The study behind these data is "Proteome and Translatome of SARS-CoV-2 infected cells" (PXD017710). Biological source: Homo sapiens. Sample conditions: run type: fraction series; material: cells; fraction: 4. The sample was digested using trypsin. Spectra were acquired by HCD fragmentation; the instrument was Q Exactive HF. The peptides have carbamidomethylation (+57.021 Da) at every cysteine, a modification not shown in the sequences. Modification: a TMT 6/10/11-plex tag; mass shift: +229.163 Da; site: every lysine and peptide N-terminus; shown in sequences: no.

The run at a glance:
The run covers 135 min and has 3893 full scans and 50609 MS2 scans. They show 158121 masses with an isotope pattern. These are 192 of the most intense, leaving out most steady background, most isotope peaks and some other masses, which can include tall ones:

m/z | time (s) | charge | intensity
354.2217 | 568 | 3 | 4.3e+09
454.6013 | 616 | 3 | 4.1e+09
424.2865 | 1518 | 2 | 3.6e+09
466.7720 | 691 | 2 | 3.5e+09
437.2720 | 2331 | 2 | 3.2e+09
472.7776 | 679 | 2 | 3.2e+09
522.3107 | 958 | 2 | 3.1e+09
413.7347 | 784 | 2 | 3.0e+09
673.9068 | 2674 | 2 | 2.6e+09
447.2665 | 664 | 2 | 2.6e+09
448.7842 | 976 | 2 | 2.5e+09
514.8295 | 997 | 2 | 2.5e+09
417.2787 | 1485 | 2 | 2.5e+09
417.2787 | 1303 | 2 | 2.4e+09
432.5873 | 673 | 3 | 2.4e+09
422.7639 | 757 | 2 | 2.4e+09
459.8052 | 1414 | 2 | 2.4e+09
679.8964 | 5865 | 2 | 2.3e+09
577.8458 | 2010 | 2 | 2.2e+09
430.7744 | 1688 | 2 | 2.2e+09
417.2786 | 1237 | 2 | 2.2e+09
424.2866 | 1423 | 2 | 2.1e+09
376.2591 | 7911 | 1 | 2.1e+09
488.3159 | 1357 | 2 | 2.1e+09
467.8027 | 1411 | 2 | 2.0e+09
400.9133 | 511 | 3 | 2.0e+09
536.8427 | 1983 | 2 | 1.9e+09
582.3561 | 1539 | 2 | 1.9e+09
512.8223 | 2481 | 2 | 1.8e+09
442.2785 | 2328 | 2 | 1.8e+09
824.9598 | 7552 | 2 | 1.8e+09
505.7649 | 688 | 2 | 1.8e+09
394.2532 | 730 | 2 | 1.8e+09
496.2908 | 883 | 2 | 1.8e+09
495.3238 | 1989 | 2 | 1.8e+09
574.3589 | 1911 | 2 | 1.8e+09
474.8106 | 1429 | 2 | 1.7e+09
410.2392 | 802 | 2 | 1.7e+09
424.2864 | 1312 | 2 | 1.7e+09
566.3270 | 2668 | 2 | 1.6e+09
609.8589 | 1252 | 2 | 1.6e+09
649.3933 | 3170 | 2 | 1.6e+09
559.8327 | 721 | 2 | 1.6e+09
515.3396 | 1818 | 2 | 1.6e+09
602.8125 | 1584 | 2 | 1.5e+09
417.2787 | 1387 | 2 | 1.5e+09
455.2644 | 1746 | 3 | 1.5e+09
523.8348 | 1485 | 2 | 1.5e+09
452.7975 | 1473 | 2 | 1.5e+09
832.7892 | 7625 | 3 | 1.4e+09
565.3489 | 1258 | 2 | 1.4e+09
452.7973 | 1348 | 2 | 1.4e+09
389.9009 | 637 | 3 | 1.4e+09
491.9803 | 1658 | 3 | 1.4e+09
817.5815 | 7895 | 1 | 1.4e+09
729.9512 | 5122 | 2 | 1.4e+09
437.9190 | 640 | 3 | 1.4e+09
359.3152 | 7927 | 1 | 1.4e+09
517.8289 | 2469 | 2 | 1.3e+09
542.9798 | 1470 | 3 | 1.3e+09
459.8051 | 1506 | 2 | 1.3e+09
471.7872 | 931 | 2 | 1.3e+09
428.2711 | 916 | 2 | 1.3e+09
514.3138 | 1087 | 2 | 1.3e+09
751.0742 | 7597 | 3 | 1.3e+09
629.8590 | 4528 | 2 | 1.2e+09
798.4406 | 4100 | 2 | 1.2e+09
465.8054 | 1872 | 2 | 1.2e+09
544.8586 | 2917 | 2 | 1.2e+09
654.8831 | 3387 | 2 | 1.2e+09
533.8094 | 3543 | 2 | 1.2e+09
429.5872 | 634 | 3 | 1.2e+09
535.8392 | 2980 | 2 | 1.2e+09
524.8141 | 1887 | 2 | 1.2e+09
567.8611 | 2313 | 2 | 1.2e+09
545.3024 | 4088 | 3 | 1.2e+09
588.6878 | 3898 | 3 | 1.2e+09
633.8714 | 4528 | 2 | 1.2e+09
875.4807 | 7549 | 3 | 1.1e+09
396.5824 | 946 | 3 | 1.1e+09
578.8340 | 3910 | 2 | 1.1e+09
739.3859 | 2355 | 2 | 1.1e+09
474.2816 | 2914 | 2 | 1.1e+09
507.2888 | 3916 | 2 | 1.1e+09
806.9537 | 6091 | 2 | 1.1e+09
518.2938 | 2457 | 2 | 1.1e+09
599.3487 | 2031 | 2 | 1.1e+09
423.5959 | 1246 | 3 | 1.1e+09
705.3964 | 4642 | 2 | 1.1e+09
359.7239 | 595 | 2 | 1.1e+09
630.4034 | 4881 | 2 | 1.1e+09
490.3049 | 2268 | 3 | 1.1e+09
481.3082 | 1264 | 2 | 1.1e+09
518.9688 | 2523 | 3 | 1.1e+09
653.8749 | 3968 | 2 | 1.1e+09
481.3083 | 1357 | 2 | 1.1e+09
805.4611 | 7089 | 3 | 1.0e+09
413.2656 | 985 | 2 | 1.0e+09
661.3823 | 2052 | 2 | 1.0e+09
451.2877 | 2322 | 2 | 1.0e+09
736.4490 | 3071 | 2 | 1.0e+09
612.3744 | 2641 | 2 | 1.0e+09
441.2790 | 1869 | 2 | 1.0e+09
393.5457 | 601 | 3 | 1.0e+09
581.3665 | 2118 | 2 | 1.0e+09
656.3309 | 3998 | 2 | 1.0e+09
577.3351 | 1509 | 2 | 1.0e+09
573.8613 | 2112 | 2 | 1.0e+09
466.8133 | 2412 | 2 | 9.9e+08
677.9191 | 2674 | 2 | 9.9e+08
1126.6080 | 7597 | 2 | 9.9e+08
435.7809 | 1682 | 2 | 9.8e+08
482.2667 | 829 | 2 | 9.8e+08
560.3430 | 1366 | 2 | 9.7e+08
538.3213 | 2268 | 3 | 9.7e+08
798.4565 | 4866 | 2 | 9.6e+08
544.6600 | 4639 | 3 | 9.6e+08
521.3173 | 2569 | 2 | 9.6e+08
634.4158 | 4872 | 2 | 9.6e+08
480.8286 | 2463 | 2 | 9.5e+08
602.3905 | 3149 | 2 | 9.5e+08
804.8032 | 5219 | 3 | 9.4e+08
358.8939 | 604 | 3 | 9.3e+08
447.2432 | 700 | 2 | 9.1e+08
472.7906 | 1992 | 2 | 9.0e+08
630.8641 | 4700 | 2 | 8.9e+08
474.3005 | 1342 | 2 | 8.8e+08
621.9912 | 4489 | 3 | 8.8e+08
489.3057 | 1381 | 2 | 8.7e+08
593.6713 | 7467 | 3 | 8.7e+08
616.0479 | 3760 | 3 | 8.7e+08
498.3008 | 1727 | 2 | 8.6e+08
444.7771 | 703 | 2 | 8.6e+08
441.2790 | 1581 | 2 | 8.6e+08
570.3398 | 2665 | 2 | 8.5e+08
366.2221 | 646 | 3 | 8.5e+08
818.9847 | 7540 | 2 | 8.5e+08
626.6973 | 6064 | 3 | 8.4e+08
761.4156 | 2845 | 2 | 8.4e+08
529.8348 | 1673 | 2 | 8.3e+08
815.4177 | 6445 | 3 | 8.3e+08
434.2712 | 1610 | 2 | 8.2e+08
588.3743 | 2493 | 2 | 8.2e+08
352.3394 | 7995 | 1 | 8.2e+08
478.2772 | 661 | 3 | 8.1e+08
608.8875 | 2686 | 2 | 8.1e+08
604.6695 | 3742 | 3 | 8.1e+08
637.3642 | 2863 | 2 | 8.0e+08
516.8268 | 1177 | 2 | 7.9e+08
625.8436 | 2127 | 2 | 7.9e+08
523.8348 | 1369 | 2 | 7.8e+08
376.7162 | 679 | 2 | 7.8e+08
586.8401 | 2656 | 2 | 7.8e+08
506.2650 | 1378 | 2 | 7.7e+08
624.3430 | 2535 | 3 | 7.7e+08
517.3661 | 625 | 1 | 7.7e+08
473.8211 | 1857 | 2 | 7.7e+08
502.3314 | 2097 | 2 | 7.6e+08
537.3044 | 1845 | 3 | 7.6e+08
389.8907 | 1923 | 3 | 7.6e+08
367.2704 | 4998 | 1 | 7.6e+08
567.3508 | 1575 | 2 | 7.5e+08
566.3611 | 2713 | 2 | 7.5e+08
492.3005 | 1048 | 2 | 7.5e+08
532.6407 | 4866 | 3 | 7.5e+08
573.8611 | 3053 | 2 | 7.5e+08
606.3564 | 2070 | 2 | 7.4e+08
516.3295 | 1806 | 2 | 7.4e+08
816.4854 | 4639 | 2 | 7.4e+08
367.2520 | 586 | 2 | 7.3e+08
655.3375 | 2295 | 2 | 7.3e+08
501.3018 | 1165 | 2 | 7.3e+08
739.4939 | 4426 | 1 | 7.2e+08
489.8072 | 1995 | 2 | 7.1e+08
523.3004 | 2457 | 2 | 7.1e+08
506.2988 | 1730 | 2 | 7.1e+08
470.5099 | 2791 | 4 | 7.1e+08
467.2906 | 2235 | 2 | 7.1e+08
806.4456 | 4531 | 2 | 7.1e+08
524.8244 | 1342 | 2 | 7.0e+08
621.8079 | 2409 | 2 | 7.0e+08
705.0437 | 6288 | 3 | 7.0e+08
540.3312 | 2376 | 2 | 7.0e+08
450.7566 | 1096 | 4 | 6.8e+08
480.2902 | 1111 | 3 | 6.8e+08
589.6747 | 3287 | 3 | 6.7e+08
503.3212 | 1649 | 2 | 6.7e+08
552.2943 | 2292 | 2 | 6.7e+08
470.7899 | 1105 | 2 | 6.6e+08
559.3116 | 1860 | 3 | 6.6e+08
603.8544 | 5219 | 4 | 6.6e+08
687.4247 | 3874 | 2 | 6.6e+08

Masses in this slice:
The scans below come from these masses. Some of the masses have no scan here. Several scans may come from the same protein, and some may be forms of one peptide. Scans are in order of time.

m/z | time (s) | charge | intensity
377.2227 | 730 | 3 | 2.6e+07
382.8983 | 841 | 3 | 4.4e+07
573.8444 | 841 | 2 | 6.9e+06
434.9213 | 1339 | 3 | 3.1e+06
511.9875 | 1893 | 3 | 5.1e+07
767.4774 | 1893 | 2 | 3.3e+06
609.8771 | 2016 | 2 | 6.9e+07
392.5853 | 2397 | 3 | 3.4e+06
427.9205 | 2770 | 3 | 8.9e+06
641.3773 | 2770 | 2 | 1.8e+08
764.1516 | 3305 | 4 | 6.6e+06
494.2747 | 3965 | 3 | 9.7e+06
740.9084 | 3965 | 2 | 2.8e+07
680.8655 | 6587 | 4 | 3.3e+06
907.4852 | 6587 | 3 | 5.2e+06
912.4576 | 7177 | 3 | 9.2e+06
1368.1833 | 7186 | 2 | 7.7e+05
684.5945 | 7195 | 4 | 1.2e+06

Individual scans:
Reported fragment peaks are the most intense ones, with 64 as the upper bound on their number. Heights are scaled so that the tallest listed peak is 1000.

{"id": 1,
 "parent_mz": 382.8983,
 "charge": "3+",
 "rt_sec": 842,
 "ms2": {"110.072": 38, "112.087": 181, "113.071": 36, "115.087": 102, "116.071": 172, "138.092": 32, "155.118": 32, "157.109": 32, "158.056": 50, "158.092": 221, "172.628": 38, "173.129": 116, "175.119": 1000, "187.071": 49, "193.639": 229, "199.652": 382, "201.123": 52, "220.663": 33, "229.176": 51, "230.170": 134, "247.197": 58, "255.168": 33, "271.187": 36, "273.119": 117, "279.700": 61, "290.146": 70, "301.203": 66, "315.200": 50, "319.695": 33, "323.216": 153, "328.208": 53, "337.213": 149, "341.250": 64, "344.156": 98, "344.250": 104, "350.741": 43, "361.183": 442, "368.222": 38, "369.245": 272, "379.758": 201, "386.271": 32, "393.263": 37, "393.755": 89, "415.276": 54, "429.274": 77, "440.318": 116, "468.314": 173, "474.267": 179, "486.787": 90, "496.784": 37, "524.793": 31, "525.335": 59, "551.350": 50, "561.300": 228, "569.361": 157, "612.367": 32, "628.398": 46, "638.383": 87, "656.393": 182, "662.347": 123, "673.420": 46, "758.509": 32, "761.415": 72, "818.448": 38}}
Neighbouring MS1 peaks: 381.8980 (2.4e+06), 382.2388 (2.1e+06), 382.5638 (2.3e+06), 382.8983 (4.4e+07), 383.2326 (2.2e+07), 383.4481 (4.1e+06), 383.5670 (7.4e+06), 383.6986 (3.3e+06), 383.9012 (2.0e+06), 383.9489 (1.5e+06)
Identified fragments:
175.119,y1 +R
290.146,y2 +D
361.183,y3 +A
474.267,y4 +I
561.300,y5 +S
662.347,y6 +T
761.415,y7 +V
386.271,b1 +R
193.639,b1^2+
673.420,b4 +VTS
337.213,b4^2+
393.755,b5^2+ +I
429.274,b6^2+ +A
486.787,b7^2+ +D
157.109,y1-18
158.092,y1-17
273.119,y2-17
344.156,y3-17
468.314,b2-17
569.361,b3-17
656.393,b4-17
328.208,b4-18^2+
173.129,internal-VT-28
187.071,internal-AD
201.123,internal-VT
112.087,imm(R-17)
230.170,cleaved tag
Likeliest peptide: RVTSIADR, probability 0.99

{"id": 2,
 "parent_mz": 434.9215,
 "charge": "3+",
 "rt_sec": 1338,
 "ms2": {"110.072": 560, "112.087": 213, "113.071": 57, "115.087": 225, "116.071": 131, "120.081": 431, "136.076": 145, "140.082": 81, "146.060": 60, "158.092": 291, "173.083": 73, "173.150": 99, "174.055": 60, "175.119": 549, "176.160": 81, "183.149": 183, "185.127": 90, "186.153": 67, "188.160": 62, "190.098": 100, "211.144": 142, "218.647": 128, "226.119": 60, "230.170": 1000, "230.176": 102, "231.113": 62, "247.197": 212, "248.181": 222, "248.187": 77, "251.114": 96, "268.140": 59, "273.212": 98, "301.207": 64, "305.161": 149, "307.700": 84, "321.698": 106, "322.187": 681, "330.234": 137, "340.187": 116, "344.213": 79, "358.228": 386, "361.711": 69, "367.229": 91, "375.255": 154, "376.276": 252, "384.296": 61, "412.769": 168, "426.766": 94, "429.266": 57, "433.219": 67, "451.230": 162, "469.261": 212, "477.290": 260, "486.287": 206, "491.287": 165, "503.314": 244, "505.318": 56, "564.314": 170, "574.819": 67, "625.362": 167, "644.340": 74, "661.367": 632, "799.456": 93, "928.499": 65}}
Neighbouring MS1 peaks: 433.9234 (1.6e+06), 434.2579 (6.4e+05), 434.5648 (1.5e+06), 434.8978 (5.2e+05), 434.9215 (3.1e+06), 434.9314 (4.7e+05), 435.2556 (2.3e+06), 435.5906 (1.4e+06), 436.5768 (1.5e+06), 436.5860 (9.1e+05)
Identified fragments:
175.119,y1 +R
322.187,y2 +F
451.230,y3 +E
226.119,y3^2+
564.314,y4 +L
661.367,y5 +P
358.228,b1 +Q
486.287,b2 +Q
321.698,b3^2+ +R
426.766,b5^2+ +PL
491.287,b6^2+ +E
158.092,y1-17
305.161,y2-17
433.219,y3-18
644.340,y5-17
799.456,y6-18
928.499,y7-17
469.261,b2-17
625.362,b3-17
361.711,b4-17^2+
330.234,a1
183.149,internal-PL-28
211.144,internal-PL
340.187,internal-PLE
112.087,imm(R-17)
120.081,imm(F)
230.170,cleaved tag
Likeliest peptide: QQRPLEFR, probability 0.99

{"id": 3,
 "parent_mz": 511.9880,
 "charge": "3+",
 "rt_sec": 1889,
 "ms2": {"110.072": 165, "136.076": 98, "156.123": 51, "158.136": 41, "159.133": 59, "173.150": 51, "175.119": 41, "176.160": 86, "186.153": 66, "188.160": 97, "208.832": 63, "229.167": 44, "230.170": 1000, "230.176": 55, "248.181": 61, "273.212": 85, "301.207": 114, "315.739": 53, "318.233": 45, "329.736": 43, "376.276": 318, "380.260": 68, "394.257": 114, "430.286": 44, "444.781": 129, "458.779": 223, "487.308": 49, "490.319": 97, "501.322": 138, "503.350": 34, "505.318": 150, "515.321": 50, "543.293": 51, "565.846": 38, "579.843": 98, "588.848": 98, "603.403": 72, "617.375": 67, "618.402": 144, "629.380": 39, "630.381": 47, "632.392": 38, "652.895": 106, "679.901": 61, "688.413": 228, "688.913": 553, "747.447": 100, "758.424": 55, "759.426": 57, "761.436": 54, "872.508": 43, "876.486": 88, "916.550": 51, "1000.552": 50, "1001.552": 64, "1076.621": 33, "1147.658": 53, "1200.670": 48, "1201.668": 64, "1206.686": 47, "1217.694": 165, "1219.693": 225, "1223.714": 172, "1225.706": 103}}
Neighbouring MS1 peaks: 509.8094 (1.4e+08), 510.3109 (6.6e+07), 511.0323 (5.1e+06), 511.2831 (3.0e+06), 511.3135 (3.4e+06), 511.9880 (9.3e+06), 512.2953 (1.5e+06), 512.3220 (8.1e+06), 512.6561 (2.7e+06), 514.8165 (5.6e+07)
Identified fragments:
376.276,y1 +K
505.318,y2 +E
618.402,y3 +L
747.447,y4 +E
876.486,y5 +E
617.375,y6^2+ +K
301.207,b1 +A
329.736,b2^2+ +K
394.257,b3^2+ +E
916.550,b4 +E
458.779,b4^2+
515.321,b5^2+ +L
579.843,b6^2+ +E
487.308,y2-18
273.212,a1
230.170,cleaved tag
Likeliest peptide: AKEELEK, probability 0.99

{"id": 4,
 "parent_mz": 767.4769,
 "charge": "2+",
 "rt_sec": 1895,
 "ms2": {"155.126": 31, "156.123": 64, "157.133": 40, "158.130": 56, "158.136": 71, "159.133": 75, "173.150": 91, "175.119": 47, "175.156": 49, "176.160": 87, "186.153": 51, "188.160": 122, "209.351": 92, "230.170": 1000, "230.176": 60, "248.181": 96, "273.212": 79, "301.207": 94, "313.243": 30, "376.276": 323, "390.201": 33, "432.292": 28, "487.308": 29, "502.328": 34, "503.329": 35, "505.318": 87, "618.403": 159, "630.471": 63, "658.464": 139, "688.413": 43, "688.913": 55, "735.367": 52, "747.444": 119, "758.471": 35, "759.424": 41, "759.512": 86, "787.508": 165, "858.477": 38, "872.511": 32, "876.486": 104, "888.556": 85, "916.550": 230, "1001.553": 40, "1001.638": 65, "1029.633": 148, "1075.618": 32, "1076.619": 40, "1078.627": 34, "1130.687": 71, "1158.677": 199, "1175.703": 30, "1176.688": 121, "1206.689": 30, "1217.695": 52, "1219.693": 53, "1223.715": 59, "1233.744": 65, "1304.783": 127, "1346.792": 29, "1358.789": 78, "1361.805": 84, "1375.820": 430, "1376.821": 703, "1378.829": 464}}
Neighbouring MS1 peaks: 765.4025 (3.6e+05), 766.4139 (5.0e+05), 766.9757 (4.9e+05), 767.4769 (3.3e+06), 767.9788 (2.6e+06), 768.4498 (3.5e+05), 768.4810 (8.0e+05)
Same neutral mass as scan 3, at another charge and at about the same time. The peaks in common include scan 3's b1, b4, y1, y2, y3, y4 and y5.
Identified fragments:
376.276,y1 +K
505.318,y2 +E
618.403,y3 +L
747.444,y4 +E
876.486,y5 +E
1233.744,y6 +K
301.207,b1 +A
658.464,b2 +K
787.508,b3 +E
916.550,b4 +E
1029.633,b5 +L
1158.677,b6 +E
487.308,y2-18
858.477,y5-18
273.212,a1
630.471,a2
759.512,a3
888.556,a4
1001.638,a5
1130.687,a6
758.471,parent-18^2+
230.170,cleaved tag
Likeliest peptide: AKEELEK, probability 0.99

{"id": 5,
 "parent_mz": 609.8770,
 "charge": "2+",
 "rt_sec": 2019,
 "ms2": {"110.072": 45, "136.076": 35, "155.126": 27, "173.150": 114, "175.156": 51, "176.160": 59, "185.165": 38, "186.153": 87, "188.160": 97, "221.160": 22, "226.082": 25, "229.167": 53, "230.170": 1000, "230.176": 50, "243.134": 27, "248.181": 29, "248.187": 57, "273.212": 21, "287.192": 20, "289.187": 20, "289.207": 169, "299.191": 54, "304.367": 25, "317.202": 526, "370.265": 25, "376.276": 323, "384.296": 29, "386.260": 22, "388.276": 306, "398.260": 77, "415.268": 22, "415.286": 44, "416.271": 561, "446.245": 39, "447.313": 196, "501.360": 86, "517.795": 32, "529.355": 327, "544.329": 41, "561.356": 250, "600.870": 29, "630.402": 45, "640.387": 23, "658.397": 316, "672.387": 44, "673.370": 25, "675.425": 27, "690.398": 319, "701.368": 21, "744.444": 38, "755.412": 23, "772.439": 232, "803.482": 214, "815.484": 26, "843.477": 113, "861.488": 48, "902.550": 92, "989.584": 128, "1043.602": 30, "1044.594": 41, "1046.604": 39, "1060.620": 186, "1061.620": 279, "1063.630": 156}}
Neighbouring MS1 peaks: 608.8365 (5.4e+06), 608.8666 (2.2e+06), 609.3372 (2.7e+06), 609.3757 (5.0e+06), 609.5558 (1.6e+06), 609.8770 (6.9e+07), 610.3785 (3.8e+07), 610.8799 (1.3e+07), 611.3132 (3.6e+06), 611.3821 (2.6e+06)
Identified fragments:
376.276,y1 +K
447.313,y2 +A
561.356,y3 +N
690.398,y4 +E
803.482,y5 +I
902.550,y6 +V
317.202,b1 +S
416.271,b2 +V
529.355,b3 +I
658.397,b4 +E
772.439,b5 +N
843.477,b6 +A
544.329,y3-17
672.387,y4-18
673.370,y4-17
398.260,b2-18
640.387,b4-18
755.412,b5-17
289.207,a1
388.276,a2
501.360,a3
630.402,a4
744.444,a5
815.484,a6
600.870,parent-18^2+
243.134,internal-IE
230.170,cleaved tag
Likeliest peptide: SVIENAK, probability 0.95

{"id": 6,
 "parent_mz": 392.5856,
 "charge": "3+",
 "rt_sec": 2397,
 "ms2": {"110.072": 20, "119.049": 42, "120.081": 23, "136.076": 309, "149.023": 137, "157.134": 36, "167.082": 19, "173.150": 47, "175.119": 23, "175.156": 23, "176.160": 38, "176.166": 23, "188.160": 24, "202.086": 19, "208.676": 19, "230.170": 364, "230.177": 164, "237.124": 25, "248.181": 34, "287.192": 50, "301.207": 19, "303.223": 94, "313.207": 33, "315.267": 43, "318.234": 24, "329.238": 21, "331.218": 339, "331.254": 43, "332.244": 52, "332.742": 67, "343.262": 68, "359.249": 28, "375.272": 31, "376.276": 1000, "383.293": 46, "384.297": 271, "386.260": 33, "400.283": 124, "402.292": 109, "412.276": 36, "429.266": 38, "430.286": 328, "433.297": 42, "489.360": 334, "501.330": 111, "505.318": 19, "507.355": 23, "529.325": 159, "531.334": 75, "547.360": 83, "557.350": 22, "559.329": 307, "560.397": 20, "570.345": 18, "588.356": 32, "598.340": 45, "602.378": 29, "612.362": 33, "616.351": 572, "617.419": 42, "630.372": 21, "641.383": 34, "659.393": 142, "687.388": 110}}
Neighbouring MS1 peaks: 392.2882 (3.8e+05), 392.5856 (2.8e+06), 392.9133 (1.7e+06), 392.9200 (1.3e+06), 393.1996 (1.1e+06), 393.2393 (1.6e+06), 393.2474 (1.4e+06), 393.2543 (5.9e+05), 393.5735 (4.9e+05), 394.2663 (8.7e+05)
Identified fragments:
376.276,y1 +K
489.360,y2 +L
560.397,y3 +A
617.419,y4 +G
331.218,b1 +T
430.286,b2 +V
559.329,b3 +E
616.351,b4 +G
687.388,b5 +A
359.249,y1-17
412.276,b2-18
598.340,b4-18
303.223,a1
402.292,a2
531.334,a3
588.356,a4
659.393,a5
230.170,cleaved tag
Likeliest peptide: TVEGALK, probability 0.99

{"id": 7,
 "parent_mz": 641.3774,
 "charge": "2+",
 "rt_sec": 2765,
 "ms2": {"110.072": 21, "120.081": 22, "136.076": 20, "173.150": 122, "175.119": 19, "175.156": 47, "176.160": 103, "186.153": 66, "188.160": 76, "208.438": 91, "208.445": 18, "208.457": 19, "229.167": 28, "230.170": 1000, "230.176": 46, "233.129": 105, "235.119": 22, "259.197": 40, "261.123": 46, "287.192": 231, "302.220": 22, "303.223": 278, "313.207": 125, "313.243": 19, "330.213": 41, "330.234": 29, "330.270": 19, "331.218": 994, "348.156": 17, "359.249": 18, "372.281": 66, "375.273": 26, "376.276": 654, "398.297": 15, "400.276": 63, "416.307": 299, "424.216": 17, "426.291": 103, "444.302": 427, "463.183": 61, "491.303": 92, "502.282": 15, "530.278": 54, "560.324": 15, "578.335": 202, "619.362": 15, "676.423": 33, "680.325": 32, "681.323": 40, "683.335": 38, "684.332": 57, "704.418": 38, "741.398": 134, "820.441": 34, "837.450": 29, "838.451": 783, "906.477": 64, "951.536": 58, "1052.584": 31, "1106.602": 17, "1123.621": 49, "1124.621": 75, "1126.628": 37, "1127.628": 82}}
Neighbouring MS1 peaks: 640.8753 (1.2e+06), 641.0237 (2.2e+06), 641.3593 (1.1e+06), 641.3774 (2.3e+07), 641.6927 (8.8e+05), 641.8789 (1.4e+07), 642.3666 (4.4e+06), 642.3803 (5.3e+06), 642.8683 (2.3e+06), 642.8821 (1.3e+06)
Identified fragments:
376.276,y1 +K
491.303,y2 +D
578.335,y3 +S
741.398,y4 +Y
838.451,y5 +P
951.536,y6 +I
331.218,b1 +T
444.302,b2 +I
704.418,b4 +PY
906.477,b6 +SD
359.249,y1-17
560.324,y3-18
820.441,y5-18
426.291,b2-18
303.223,a1
416.307,a2
676.423,a4
233.129,internal-PY-28
261.123,internal-PY
348.156,internal-PYS
463.183,internal-PYSD
136.076,imm(Y)
230.170,cleaved tag
Likeliest peptide: TIPYSDK, probability 0.99

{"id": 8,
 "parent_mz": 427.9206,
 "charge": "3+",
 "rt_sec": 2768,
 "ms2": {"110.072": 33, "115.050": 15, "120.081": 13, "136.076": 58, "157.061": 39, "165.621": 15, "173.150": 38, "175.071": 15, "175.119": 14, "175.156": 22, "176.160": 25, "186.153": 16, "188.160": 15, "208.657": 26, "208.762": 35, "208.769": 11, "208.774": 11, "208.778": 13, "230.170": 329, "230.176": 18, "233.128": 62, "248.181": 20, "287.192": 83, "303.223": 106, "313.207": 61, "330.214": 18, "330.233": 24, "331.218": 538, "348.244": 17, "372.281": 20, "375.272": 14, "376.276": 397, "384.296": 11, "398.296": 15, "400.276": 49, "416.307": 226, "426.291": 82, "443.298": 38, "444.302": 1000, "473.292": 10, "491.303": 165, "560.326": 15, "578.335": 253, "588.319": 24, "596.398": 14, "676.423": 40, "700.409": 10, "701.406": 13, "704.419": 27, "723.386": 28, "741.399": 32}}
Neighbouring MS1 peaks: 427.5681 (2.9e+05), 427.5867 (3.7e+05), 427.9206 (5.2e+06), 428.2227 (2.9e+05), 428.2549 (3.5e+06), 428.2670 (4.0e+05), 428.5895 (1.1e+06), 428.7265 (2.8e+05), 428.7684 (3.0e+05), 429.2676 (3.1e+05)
Same neutral mass as scan 7, at another charge and at about the same time. Recurring here: scan 7's b1, b2, b4, y1, y2, y3 and y4.
Identified fragments:
376.276,y1 +K
491.303,y2 +D
578.335,y3 +S
741.399,y4 +Y
331.218,b1 +T
444.302,b2 +I
704.419,b4 +PY
473.292,y2-18
560.326,y3-18
723.386,y4-18
426.291,b2-18
303.223,a1
416.307,a2
676.423,a4
136.076,imm(Y)
230.170,cleaved tag
Likeliest peptide: TIPYSDK, probability 0.99

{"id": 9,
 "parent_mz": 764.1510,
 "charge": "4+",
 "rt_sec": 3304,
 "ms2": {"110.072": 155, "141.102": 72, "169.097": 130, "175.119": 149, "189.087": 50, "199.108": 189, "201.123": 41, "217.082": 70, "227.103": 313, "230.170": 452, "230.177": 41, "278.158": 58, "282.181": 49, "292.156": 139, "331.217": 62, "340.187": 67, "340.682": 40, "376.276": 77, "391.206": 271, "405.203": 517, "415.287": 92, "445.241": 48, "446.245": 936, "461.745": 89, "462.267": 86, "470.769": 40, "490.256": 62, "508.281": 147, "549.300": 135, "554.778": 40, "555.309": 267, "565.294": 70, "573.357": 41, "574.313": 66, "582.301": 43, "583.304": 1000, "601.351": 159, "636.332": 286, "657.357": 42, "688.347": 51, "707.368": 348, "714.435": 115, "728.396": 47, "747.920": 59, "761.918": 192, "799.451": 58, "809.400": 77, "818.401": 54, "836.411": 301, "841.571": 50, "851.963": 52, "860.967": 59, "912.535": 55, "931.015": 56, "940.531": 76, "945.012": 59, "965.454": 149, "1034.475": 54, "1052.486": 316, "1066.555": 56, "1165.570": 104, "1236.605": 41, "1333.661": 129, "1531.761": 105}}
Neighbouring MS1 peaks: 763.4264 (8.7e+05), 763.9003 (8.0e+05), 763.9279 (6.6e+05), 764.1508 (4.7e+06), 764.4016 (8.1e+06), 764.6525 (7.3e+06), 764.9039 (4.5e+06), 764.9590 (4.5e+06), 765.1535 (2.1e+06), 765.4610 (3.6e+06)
Identified fragments:
175.119,y1 +R
462.267,y4 +SSI
549.300,y5 +S
636.332,y6 +S
707.368,y7 +A
836.411,y8 +E
965.454,y9 +E
1052.486,y10 +S
1236.605,y12 +AL
1333.661,y13 +P
1531.761,y15 +PT
1066.555,y19^2+
331.217,b1 +T
446.245,b2 +D
583.304,b3 +H
292.156,b3^2+
340.682,b4^2+ +P
809.400,b5 +E
405.203,b5^2+
461.745,b6^2+ +I
490.256,b7^2+ +G
554.778,b8^2+ +E
1165.570,b9 +G
761.918,b10^2+ +K
508.281,b10^3+
860.967,b12^2+ +PT
574.313,b12^3+
945.012,b14^2+ +PA
445.241,y4-17
818.401,y8-18
1034.475,y10-18
565.294,b3-18
851.963,b12-18^2+
555.309,a3
141.102,internal-PA-28
169.097,internal-PA
189.087,internal-SE-28
199.108,internal-PT
201.123,internal-LS
217.082,internal-SE
227.103,internal-PE
282.181,internal-PAL
340.187,internal-PEI
415.287,internal-GK
601.351,internal-GEGK
110.072,imm(H)
230.170,cleaved tag
Likeliest peptide: TDHPEIGEGKPTPALSEEASSSSIR, probability 0.99

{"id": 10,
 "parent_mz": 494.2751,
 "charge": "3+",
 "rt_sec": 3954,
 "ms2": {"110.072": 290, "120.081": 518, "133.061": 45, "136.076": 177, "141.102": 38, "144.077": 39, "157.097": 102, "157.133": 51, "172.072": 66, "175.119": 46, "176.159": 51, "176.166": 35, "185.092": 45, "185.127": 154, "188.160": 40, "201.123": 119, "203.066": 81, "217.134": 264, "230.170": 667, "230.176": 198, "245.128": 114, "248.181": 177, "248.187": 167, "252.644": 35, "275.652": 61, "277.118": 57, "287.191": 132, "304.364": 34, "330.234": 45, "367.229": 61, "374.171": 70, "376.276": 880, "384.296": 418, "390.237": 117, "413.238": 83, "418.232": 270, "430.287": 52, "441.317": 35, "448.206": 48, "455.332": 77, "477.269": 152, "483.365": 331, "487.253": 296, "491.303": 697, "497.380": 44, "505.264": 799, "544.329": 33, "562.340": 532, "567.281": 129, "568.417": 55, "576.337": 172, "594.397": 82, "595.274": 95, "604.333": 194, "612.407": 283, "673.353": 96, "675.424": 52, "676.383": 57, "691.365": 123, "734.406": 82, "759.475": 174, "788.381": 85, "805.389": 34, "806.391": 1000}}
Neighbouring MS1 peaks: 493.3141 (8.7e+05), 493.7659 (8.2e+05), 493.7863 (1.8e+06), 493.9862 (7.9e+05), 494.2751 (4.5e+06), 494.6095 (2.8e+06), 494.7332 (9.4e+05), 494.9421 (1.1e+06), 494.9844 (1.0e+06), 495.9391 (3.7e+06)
Identified fragments:
376.276,y1 +K
491.303,y2 +D
562.340,y3 +A
675.424,y4 +L
287.191,b1 +G
418.232,b2 +M
505.264,b3 +S
604.333,b4 +V
691.365,b5 +S
806.391,b6 +D
544.329,y3-18
487.253,b3-18
673.353,b5-18
788.381,b6-18
390.237,a2
477.269,a3
576.337,a4
157.133,internal-LA-28
185.127,internal-LA
203.066,internal-SD
230.170,cleaved tag
Likeliest peptide: GMSVSDLADK, probability 0.99

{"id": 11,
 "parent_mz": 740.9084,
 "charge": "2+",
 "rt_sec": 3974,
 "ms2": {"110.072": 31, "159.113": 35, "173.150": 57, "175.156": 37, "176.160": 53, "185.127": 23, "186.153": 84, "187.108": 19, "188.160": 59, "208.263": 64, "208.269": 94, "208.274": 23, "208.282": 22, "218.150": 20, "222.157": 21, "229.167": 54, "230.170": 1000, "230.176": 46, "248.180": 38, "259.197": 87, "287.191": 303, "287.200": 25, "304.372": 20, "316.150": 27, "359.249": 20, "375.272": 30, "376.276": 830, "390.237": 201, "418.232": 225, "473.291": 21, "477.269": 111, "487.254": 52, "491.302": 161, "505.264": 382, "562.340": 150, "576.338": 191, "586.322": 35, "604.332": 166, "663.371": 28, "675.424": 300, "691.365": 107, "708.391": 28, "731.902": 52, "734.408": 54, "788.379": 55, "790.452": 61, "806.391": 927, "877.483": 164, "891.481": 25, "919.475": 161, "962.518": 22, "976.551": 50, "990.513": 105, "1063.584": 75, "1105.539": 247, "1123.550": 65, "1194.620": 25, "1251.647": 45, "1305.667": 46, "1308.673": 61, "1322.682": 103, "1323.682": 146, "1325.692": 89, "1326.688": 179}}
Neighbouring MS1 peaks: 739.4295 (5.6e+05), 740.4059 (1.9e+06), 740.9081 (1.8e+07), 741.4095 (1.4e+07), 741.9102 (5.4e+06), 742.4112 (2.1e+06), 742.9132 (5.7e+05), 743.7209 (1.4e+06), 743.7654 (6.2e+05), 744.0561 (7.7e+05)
Same neutral mass as scan 10, in a different charge state and at about the same time. Recurring here: that scan's b3, b4, b5, b6, y1, y2, y3 and y4.
Identified fragments:
376.276,y1 +K
491.302,y2 +D
562.340,y3 +A
675.424,y4 +L
790.452,y5 +D
877.483,y6 +S
976.551,y7 +V
1063.584,y8 +S
1194.620,y9 +M
287.191,b1 +G
418.232,b2 +M
505.264,b3 +S
604.332,b4 +V
691.365,b5 +S
806.391,b6 +D
919.475,b7 +L
990.513,b8 +A
1105.539,b9 +D
359.249,y1-17
473.291,y2-18
487.254,b3-18
586.322,b4-18
788.379,b6-18
259.197,a1
390.237,a2
477.269,a3
576.338,a4
663.371,a5
891.481,a7
962.518,a8
731.902,parent-18^2+
159.113,internal-SV-28
185.127,internal-LA
187.108,internal-SV
316.150,internal-SDL
230.170,cleaved tag
Likeliest peptide: GMSVSDLADK, probability 0.99

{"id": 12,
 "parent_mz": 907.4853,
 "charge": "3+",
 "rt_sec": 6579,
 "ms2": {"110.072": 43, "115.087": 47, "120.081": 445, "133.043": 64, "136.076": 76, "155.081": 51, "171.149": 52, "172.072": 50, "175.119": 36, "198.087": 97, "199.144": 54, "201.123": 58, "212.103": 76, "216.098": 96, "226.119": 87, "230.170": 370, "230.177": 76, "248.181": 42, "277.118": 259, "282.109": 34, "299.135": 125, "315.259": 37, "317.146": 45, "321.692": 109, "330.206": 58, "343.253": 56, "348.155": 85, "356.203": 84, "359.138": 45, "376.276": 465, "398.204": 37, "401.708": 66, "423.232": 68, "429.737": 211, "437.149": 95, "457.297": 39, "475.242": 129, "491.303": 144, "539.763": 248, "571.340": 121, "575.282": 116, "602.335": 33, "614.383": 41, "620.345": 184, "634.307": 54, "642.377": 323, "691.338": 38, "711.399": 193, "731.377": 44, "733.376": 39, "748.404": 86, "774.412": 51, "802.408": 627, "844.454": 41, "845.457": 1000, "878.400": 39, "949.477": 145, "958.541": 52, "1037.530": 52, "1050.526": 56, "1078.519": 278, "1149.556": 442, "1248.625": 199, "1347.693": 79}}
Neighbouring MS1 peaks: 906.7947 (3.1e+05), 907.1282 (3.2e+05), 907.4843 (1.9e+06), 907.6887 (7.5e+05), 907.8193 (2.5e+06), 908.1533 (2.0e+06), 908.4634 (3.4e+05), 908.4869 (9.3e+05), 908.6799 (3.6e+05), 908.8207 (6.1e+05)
Identified fragments:
376.276,y1 +K
491.303,y2 +D
620.345,y3 +E
748.404,y4 +Q
845.457,y5 +P
423.232,y5^2+
958.541,y6 +I
343.253,b1 +I
457.297,b2 +N
571.340,b3 +N
642.377,b4 +A
802.408,b5 +C
949.477,b6 +F
1078.519,b7 +E
1149.556,b8 +A
1248.625,b9 +V
1347.693,b10 +V
602.335,y3-18
731.377,y4-17
315.259,a1
614.383,a4
774.412,a5
1050.526,a7
171.149,internal-VV-28
198.087,internal-TN-18
199.144,internal-VV
201.123,internal-VT
216.098,internal-TN
226.119,internal-PQ
277.118,internal-FE
299.135,internal-TNT-18
317.146,internal-TNT
348.155,internal-FEA
437.149,internal-CFE
120.081,imm(F)
133.043,imm(C(cam))
230.170,cleaved tag
Likeliest peptide: INNACFEAVVVTNTIPQEDK, probability 0.99

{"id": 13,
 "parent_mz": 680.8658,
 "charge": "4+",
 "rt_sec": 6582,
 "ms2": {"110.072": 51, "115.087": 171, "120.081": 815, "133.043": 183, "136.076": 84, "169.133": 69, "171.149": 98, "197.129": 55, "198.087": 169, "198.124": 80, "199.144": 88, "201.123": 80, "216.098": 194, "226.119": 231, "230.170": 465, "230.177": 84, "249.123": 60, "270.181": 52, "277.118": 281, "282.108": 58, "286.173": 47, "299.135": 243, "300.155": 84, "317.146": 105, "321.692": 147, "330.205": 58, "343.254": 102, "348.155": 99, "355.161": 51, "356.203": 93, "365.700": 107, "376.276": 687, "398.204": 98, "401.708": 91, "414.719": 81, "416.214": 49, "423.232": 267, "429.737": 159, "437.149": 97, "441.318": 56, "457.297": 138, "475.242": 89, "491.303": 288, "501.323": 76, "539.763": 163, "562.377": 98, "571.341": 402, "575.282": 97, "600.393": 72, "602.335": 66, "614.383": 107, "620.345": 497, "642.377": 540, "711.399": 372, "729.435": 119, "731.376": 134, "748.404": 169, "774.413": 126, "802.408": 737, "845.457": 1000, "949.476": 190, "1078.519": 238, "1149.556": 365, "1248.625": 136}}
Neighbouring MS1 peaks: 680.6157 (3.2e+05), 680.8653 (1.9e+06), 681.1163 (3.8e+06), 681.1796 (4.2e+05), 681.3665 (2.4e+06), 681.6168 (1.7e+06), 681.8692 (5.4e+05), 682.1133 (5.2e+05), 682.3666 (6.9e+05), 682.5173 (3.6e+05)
The same neutral mass as scan 12, at another charge and at about the same time. The peaks in common include scan 12's b8, b9, y1, y2, y3, y4, y5 and y5^2+.
Identified fragments:
376.276,y1 +K
491.303,y2 +D
620.345,y3 +E
748.404,y4 +Q
845.457,y5 +P
423.232,y5^2+
343.254,b1 +I
457.297,b2 +N
571.341,b3 +N
642.377,b4 +A
802.408,b5 +C
949.476,b6 +F
1078.519,b7 +E
1149.556,b8 +A
1248.625,b9 +V
602.335,y3-18
731.376,y4-17
365.700,y4-18^2+
414.719,y5-17^2+
614.383,a4
774.413,a5
171.149,internal-VV-28
198.087,internal-TN-18
198.124,internal-PQ-28
199.144,internal-VV
201.123,internal-VT
216.098,internal-TN
226.119,internal-PQ
249.123,internal-FE-28
270.181,internal-AVV
277.118,internal-FE
299.135,internal-TNT-18
300.155,internal-EAV
317.146,internal-TNT
348.155,internal-FEA
355.161,internal-PQE
416.214,internal-VTNT
437.149,internal-CFE
120.081,imm(F)
133.043,imm(C(cam))
230.170,cleaved tag
Likeliest peptide: INNACFEAVVVTNTIPQEDK, probability 0.99

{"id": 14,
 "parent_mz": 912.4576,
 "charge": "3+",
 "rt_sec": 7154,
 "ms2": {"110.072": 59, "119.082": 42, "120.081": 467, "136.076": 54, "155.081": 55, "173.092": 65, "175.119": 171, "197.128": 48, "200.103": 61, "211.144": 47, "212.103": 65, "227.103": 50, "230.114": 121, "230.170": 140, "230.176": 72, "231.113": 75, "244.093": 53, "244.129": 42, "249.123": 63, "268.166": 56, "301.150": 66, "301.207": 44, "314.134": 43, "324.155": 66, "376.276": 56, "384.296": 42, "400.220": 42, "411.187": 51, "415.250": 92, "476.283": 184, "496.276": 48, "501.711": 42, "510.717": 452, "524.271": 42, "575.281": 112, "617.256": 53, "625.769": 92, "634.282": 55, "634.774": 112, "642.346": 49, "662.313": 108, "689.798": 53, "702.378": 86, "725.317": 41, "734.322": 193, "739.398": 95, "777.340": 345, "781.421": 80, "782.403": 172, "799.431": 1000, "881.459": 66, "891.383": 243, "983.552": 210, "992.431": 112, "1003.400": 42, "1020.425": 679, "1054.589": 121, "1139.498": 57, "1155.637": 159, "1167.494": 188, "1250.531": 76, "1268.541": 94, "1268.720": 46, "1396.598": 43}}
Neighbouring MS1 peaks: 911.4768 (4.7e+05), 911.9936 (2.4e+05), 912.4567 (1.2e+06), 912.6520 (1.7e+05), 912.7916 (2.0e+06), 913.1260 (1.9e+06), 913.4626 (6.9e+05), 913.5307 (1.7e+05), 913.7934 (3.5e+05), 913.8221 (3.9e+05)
Identified fragments:
175.119,y1 +R
476.283,y4 +SLT
702.378,y6 +PE
799.431,y7 +P
400.220,y7^2+
983.552,y9 +AI
1054.589,y10 +A
1155.637,y11 +T
1268.720,y12 +L
301.207,b1 +A
415.250,b2 +N
575.281,b3 +C
662.313,b4 +S
777.340,b5 +D
891.383,b6 +N
1020.425,b7 +E
1167.494,b8 +F
1268.541,b9 +T
1396.598,b10 +Q
781.421,y7-18
782.403,y7-17
1003.400,b7-17
1250.531,b9-18
992.431,a7
1139.498,a8
155.081,internal-TA-18
173.092,internal-TA
200.103,internal-QA
211.144,internal-IP
212.103,internal-TQ-18
227.103,internal-PE
230.114,internal-TQ
231.113,internal-FT-18
244.093,internal-NE
244.129,internal-TAA
249.123,internal-FT
301.150,internal-TQA
314.134,internal-PES
324.155,internal-PPE
411.187,internal-PPES
524.271,internal-PPESL
120.081,imm(F)
230.170,cleaved tag
Likeliest peptide: ANCSDNEFTQALTAAIPPESLTR, probability 0.99

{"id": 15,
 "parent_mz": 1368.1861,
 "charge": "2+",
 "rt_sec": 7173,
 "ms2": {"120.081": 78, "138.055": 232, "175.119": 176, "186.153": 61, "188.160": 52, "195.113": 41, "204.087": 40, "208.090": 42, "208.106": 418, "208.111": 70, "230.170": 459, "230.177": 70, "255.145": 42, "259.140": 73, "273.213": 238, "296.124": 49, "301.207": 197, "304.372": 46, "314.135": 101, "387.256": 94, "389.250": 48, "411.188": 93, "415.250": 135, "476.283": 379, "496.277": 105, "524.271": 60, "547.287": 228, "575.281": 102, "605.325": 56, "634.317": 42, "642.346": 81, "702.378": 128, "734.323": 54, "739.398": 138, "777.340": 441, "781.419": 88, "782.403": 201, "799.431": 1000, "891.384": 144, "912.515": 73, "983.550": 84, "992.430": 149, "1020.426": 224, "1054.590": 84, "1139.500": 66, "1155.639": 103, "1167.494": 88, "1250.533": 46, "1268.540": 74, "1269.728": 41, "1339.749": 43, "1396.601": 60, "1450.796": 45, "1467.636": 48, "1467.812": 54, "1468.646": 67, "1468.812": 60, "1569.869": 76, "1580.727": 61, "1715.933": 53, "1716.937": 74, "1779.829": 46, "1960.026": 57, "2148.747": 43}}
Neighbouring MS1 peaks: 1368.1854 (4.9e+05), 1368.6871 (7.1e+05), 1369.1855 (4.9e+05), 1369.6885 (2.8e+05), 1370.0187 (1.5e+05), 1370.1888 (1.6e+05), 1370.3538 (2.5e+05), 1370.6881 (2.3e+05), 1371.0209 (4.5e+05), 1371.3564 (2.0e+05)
The same neutral mass as scan 14, in a different charge state and at about the same time. The peaks in common include that scan's b10, y1, y4, y6, y7, y9, y10 and y11.
Identified fragments:
175.119,y1 +R
389.250,y3 +LT
476.283,y4 +S
605.325,y5 +E
702.378,y6 +P
799.431,y7 +P
912.515,y8 +I
983.550,y9 +A
1054.590,y10 +A
1155.639,y11 +T
1339.749,y13 +AL
1467.812,y14 +Q
1715.933,y16 +FT
301.207,b1 +A
415.250,b2 +N
575.281,b3 +C
777.340,b5 +SD
891.384,b6 +N
1020.426,b7 +E
1167.494,b8 +F
1268.540,b9 +T
1396.601,b10 +Q
1467.636,b11 +A
1580.727,b12 +L
259.140,y2-17
781.419,y7-18
782.403,y7-17
1450.796,y14-17
1250.533,b9-18
273.213,a1
387.256,a2
547.287,a3
992.430,a7
1139.500,a8
195.113,internal-PP
296.124,internal-PES-18
314.135,internal-PES
411.188,internal-PPES
524.271,internal-PPESL
120.081,imm(F)
230.170,cleaved tag
1468.646,b11 13C
1468.812,y14 13C
1716.937,y16 13C
Likeliest peptide: ANCSDNEFTQALTAAIPPESLTR, probability 0.99

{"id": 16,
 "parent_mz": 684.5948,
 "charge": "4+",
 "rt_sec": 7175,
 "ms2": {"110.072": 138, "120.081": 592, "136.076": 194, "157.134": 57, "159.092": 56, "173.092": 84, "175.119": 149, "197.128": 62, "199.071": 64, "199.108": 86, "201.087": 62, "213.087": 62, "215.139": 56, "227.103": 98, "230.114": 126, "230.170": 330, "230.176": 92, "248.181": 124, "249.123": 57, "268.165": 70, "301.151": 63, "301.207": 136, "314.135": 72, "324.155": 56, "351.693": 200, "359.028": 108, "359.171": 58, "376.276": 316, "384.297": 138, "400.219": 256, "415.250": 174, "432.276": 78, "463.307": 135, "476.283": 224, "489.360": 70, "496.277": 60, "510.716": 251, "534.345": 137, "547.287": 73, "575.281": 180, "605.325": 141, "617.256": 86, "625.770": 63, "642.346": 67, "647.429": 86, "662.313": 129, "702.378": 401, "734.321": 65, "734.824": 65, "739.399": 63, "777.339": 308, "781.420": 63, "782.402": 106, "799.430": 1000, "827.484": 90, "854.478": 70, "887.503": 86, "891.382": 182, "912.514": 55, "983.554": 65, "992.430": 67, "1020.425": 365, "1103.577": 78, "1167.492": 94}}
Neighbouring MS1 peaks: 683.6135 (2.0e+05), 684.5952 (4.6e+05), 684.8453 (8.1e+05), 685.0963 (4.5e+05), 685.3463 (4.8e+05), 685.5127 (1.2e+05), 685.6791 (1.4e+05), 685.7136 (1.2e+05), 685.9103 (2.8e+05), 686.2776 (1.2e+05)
The same neutral mass as scan 14, in a different charge state and at about the same time. Recurring here: scan 14's b7, b8, y1, y4, y6, y7, y7^2+ and y9.
Identified fragments:
175.119,y1 +R
476.283,y4 +SLT
605.325,y5 +E
702.378,y6 +P
351.693,y6^2+
799.430,y7 +P
400.219,y7^2+
912.514,y8 +I
983.554,y9 +A
301.207,b1 +A
415.250,b2 +N
575.281,b3 +C
662.313,b4 +S
777.339,b5 +D
891.382,b6 +N
1020.425,b7 +E
1167.492,b8 +F
781.420,y7-18
782.402,y7-17
547.287,a3
992.430,a7
173.092,internal-TA
197.128,internal-LT-18
199.108,internal-PE-28
215.139,internal-LT
227.103,internal-PE
230.114,internal-TQ
249.123,internal-FT
301.151,internal-TQA
314.135,internal-PES
324.155,internal-PPE
120.081,imm(F)
230.170,cleaved tag
Likeliest peptide: ANCSDNEFTQALTAAIPPESLTR, probability 0.99

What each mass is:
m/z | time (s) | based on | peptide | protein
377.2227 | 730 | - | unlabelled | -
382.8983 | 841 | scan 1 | RVTSIADR | PRPS1 (or a close relative)
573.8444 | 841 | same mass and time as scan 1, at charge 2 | RVTSIADR | PRPS1 (or a close relative)
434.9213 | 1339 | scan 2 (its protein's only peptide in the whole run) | QQRPLEFR | MLF2 (rests on one peptide)
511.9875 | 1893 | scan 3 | AKEELEK | IMMT
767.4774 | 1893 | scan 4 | AKEELEK | IMMT
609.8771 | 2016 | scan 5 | SVIENAK | IMMT (or a close relative)
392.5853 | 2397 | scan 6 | TVEGALK | IMMT
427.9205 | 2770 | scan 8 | TIPYSDK | IMMT
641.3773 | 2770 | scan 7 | TIPYSDK | IMMT
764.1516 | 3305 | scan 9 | TDHPEIGEGKPTPALSEEASSSSIR | IMMT
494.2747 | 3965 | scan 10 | GMSVSDLADK | IMMT
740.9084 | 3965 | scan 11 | GMSVSDLADK | IMMT
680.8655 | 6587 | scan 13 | INNACFEAVVVTNTIPQEDK | PRPS1
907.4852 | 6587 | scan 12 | INNACFEAVVVTNTIPQEDK | PRPS1
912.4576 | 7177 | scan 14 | ANCSDNEFTQALTAAIPPESLTR | IMMT
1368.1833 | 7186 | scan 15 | ANCSDNEFTQALTAAIPPESLTR | IMMT
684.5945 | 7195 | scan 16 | ANCSDNEFTQALTAAIPPESLTR | IMMT

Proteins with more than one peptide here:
- Scans 1, 12 and 13: 2 peptides of Ribose-phosphate pyrophosphokinase 1 (PRPS1, P60891). These scans cover residues 177-184 and 261-280 of its 318 residues. 1 of the peptides could also come from a close relative.
- Scans 3, 4, 5, 6, 7, 8, 9, 10, 11, 14, 15 and 16: 7 peptides of MICOS complex subunit MIC60 (IMMT, Q16891). These scans cover residues 78-84, 171-195, 276-282, 298-304, 307-313, 386-395 and 601-623 of its 758 residues. 1 of the peptides could also come from a close relative.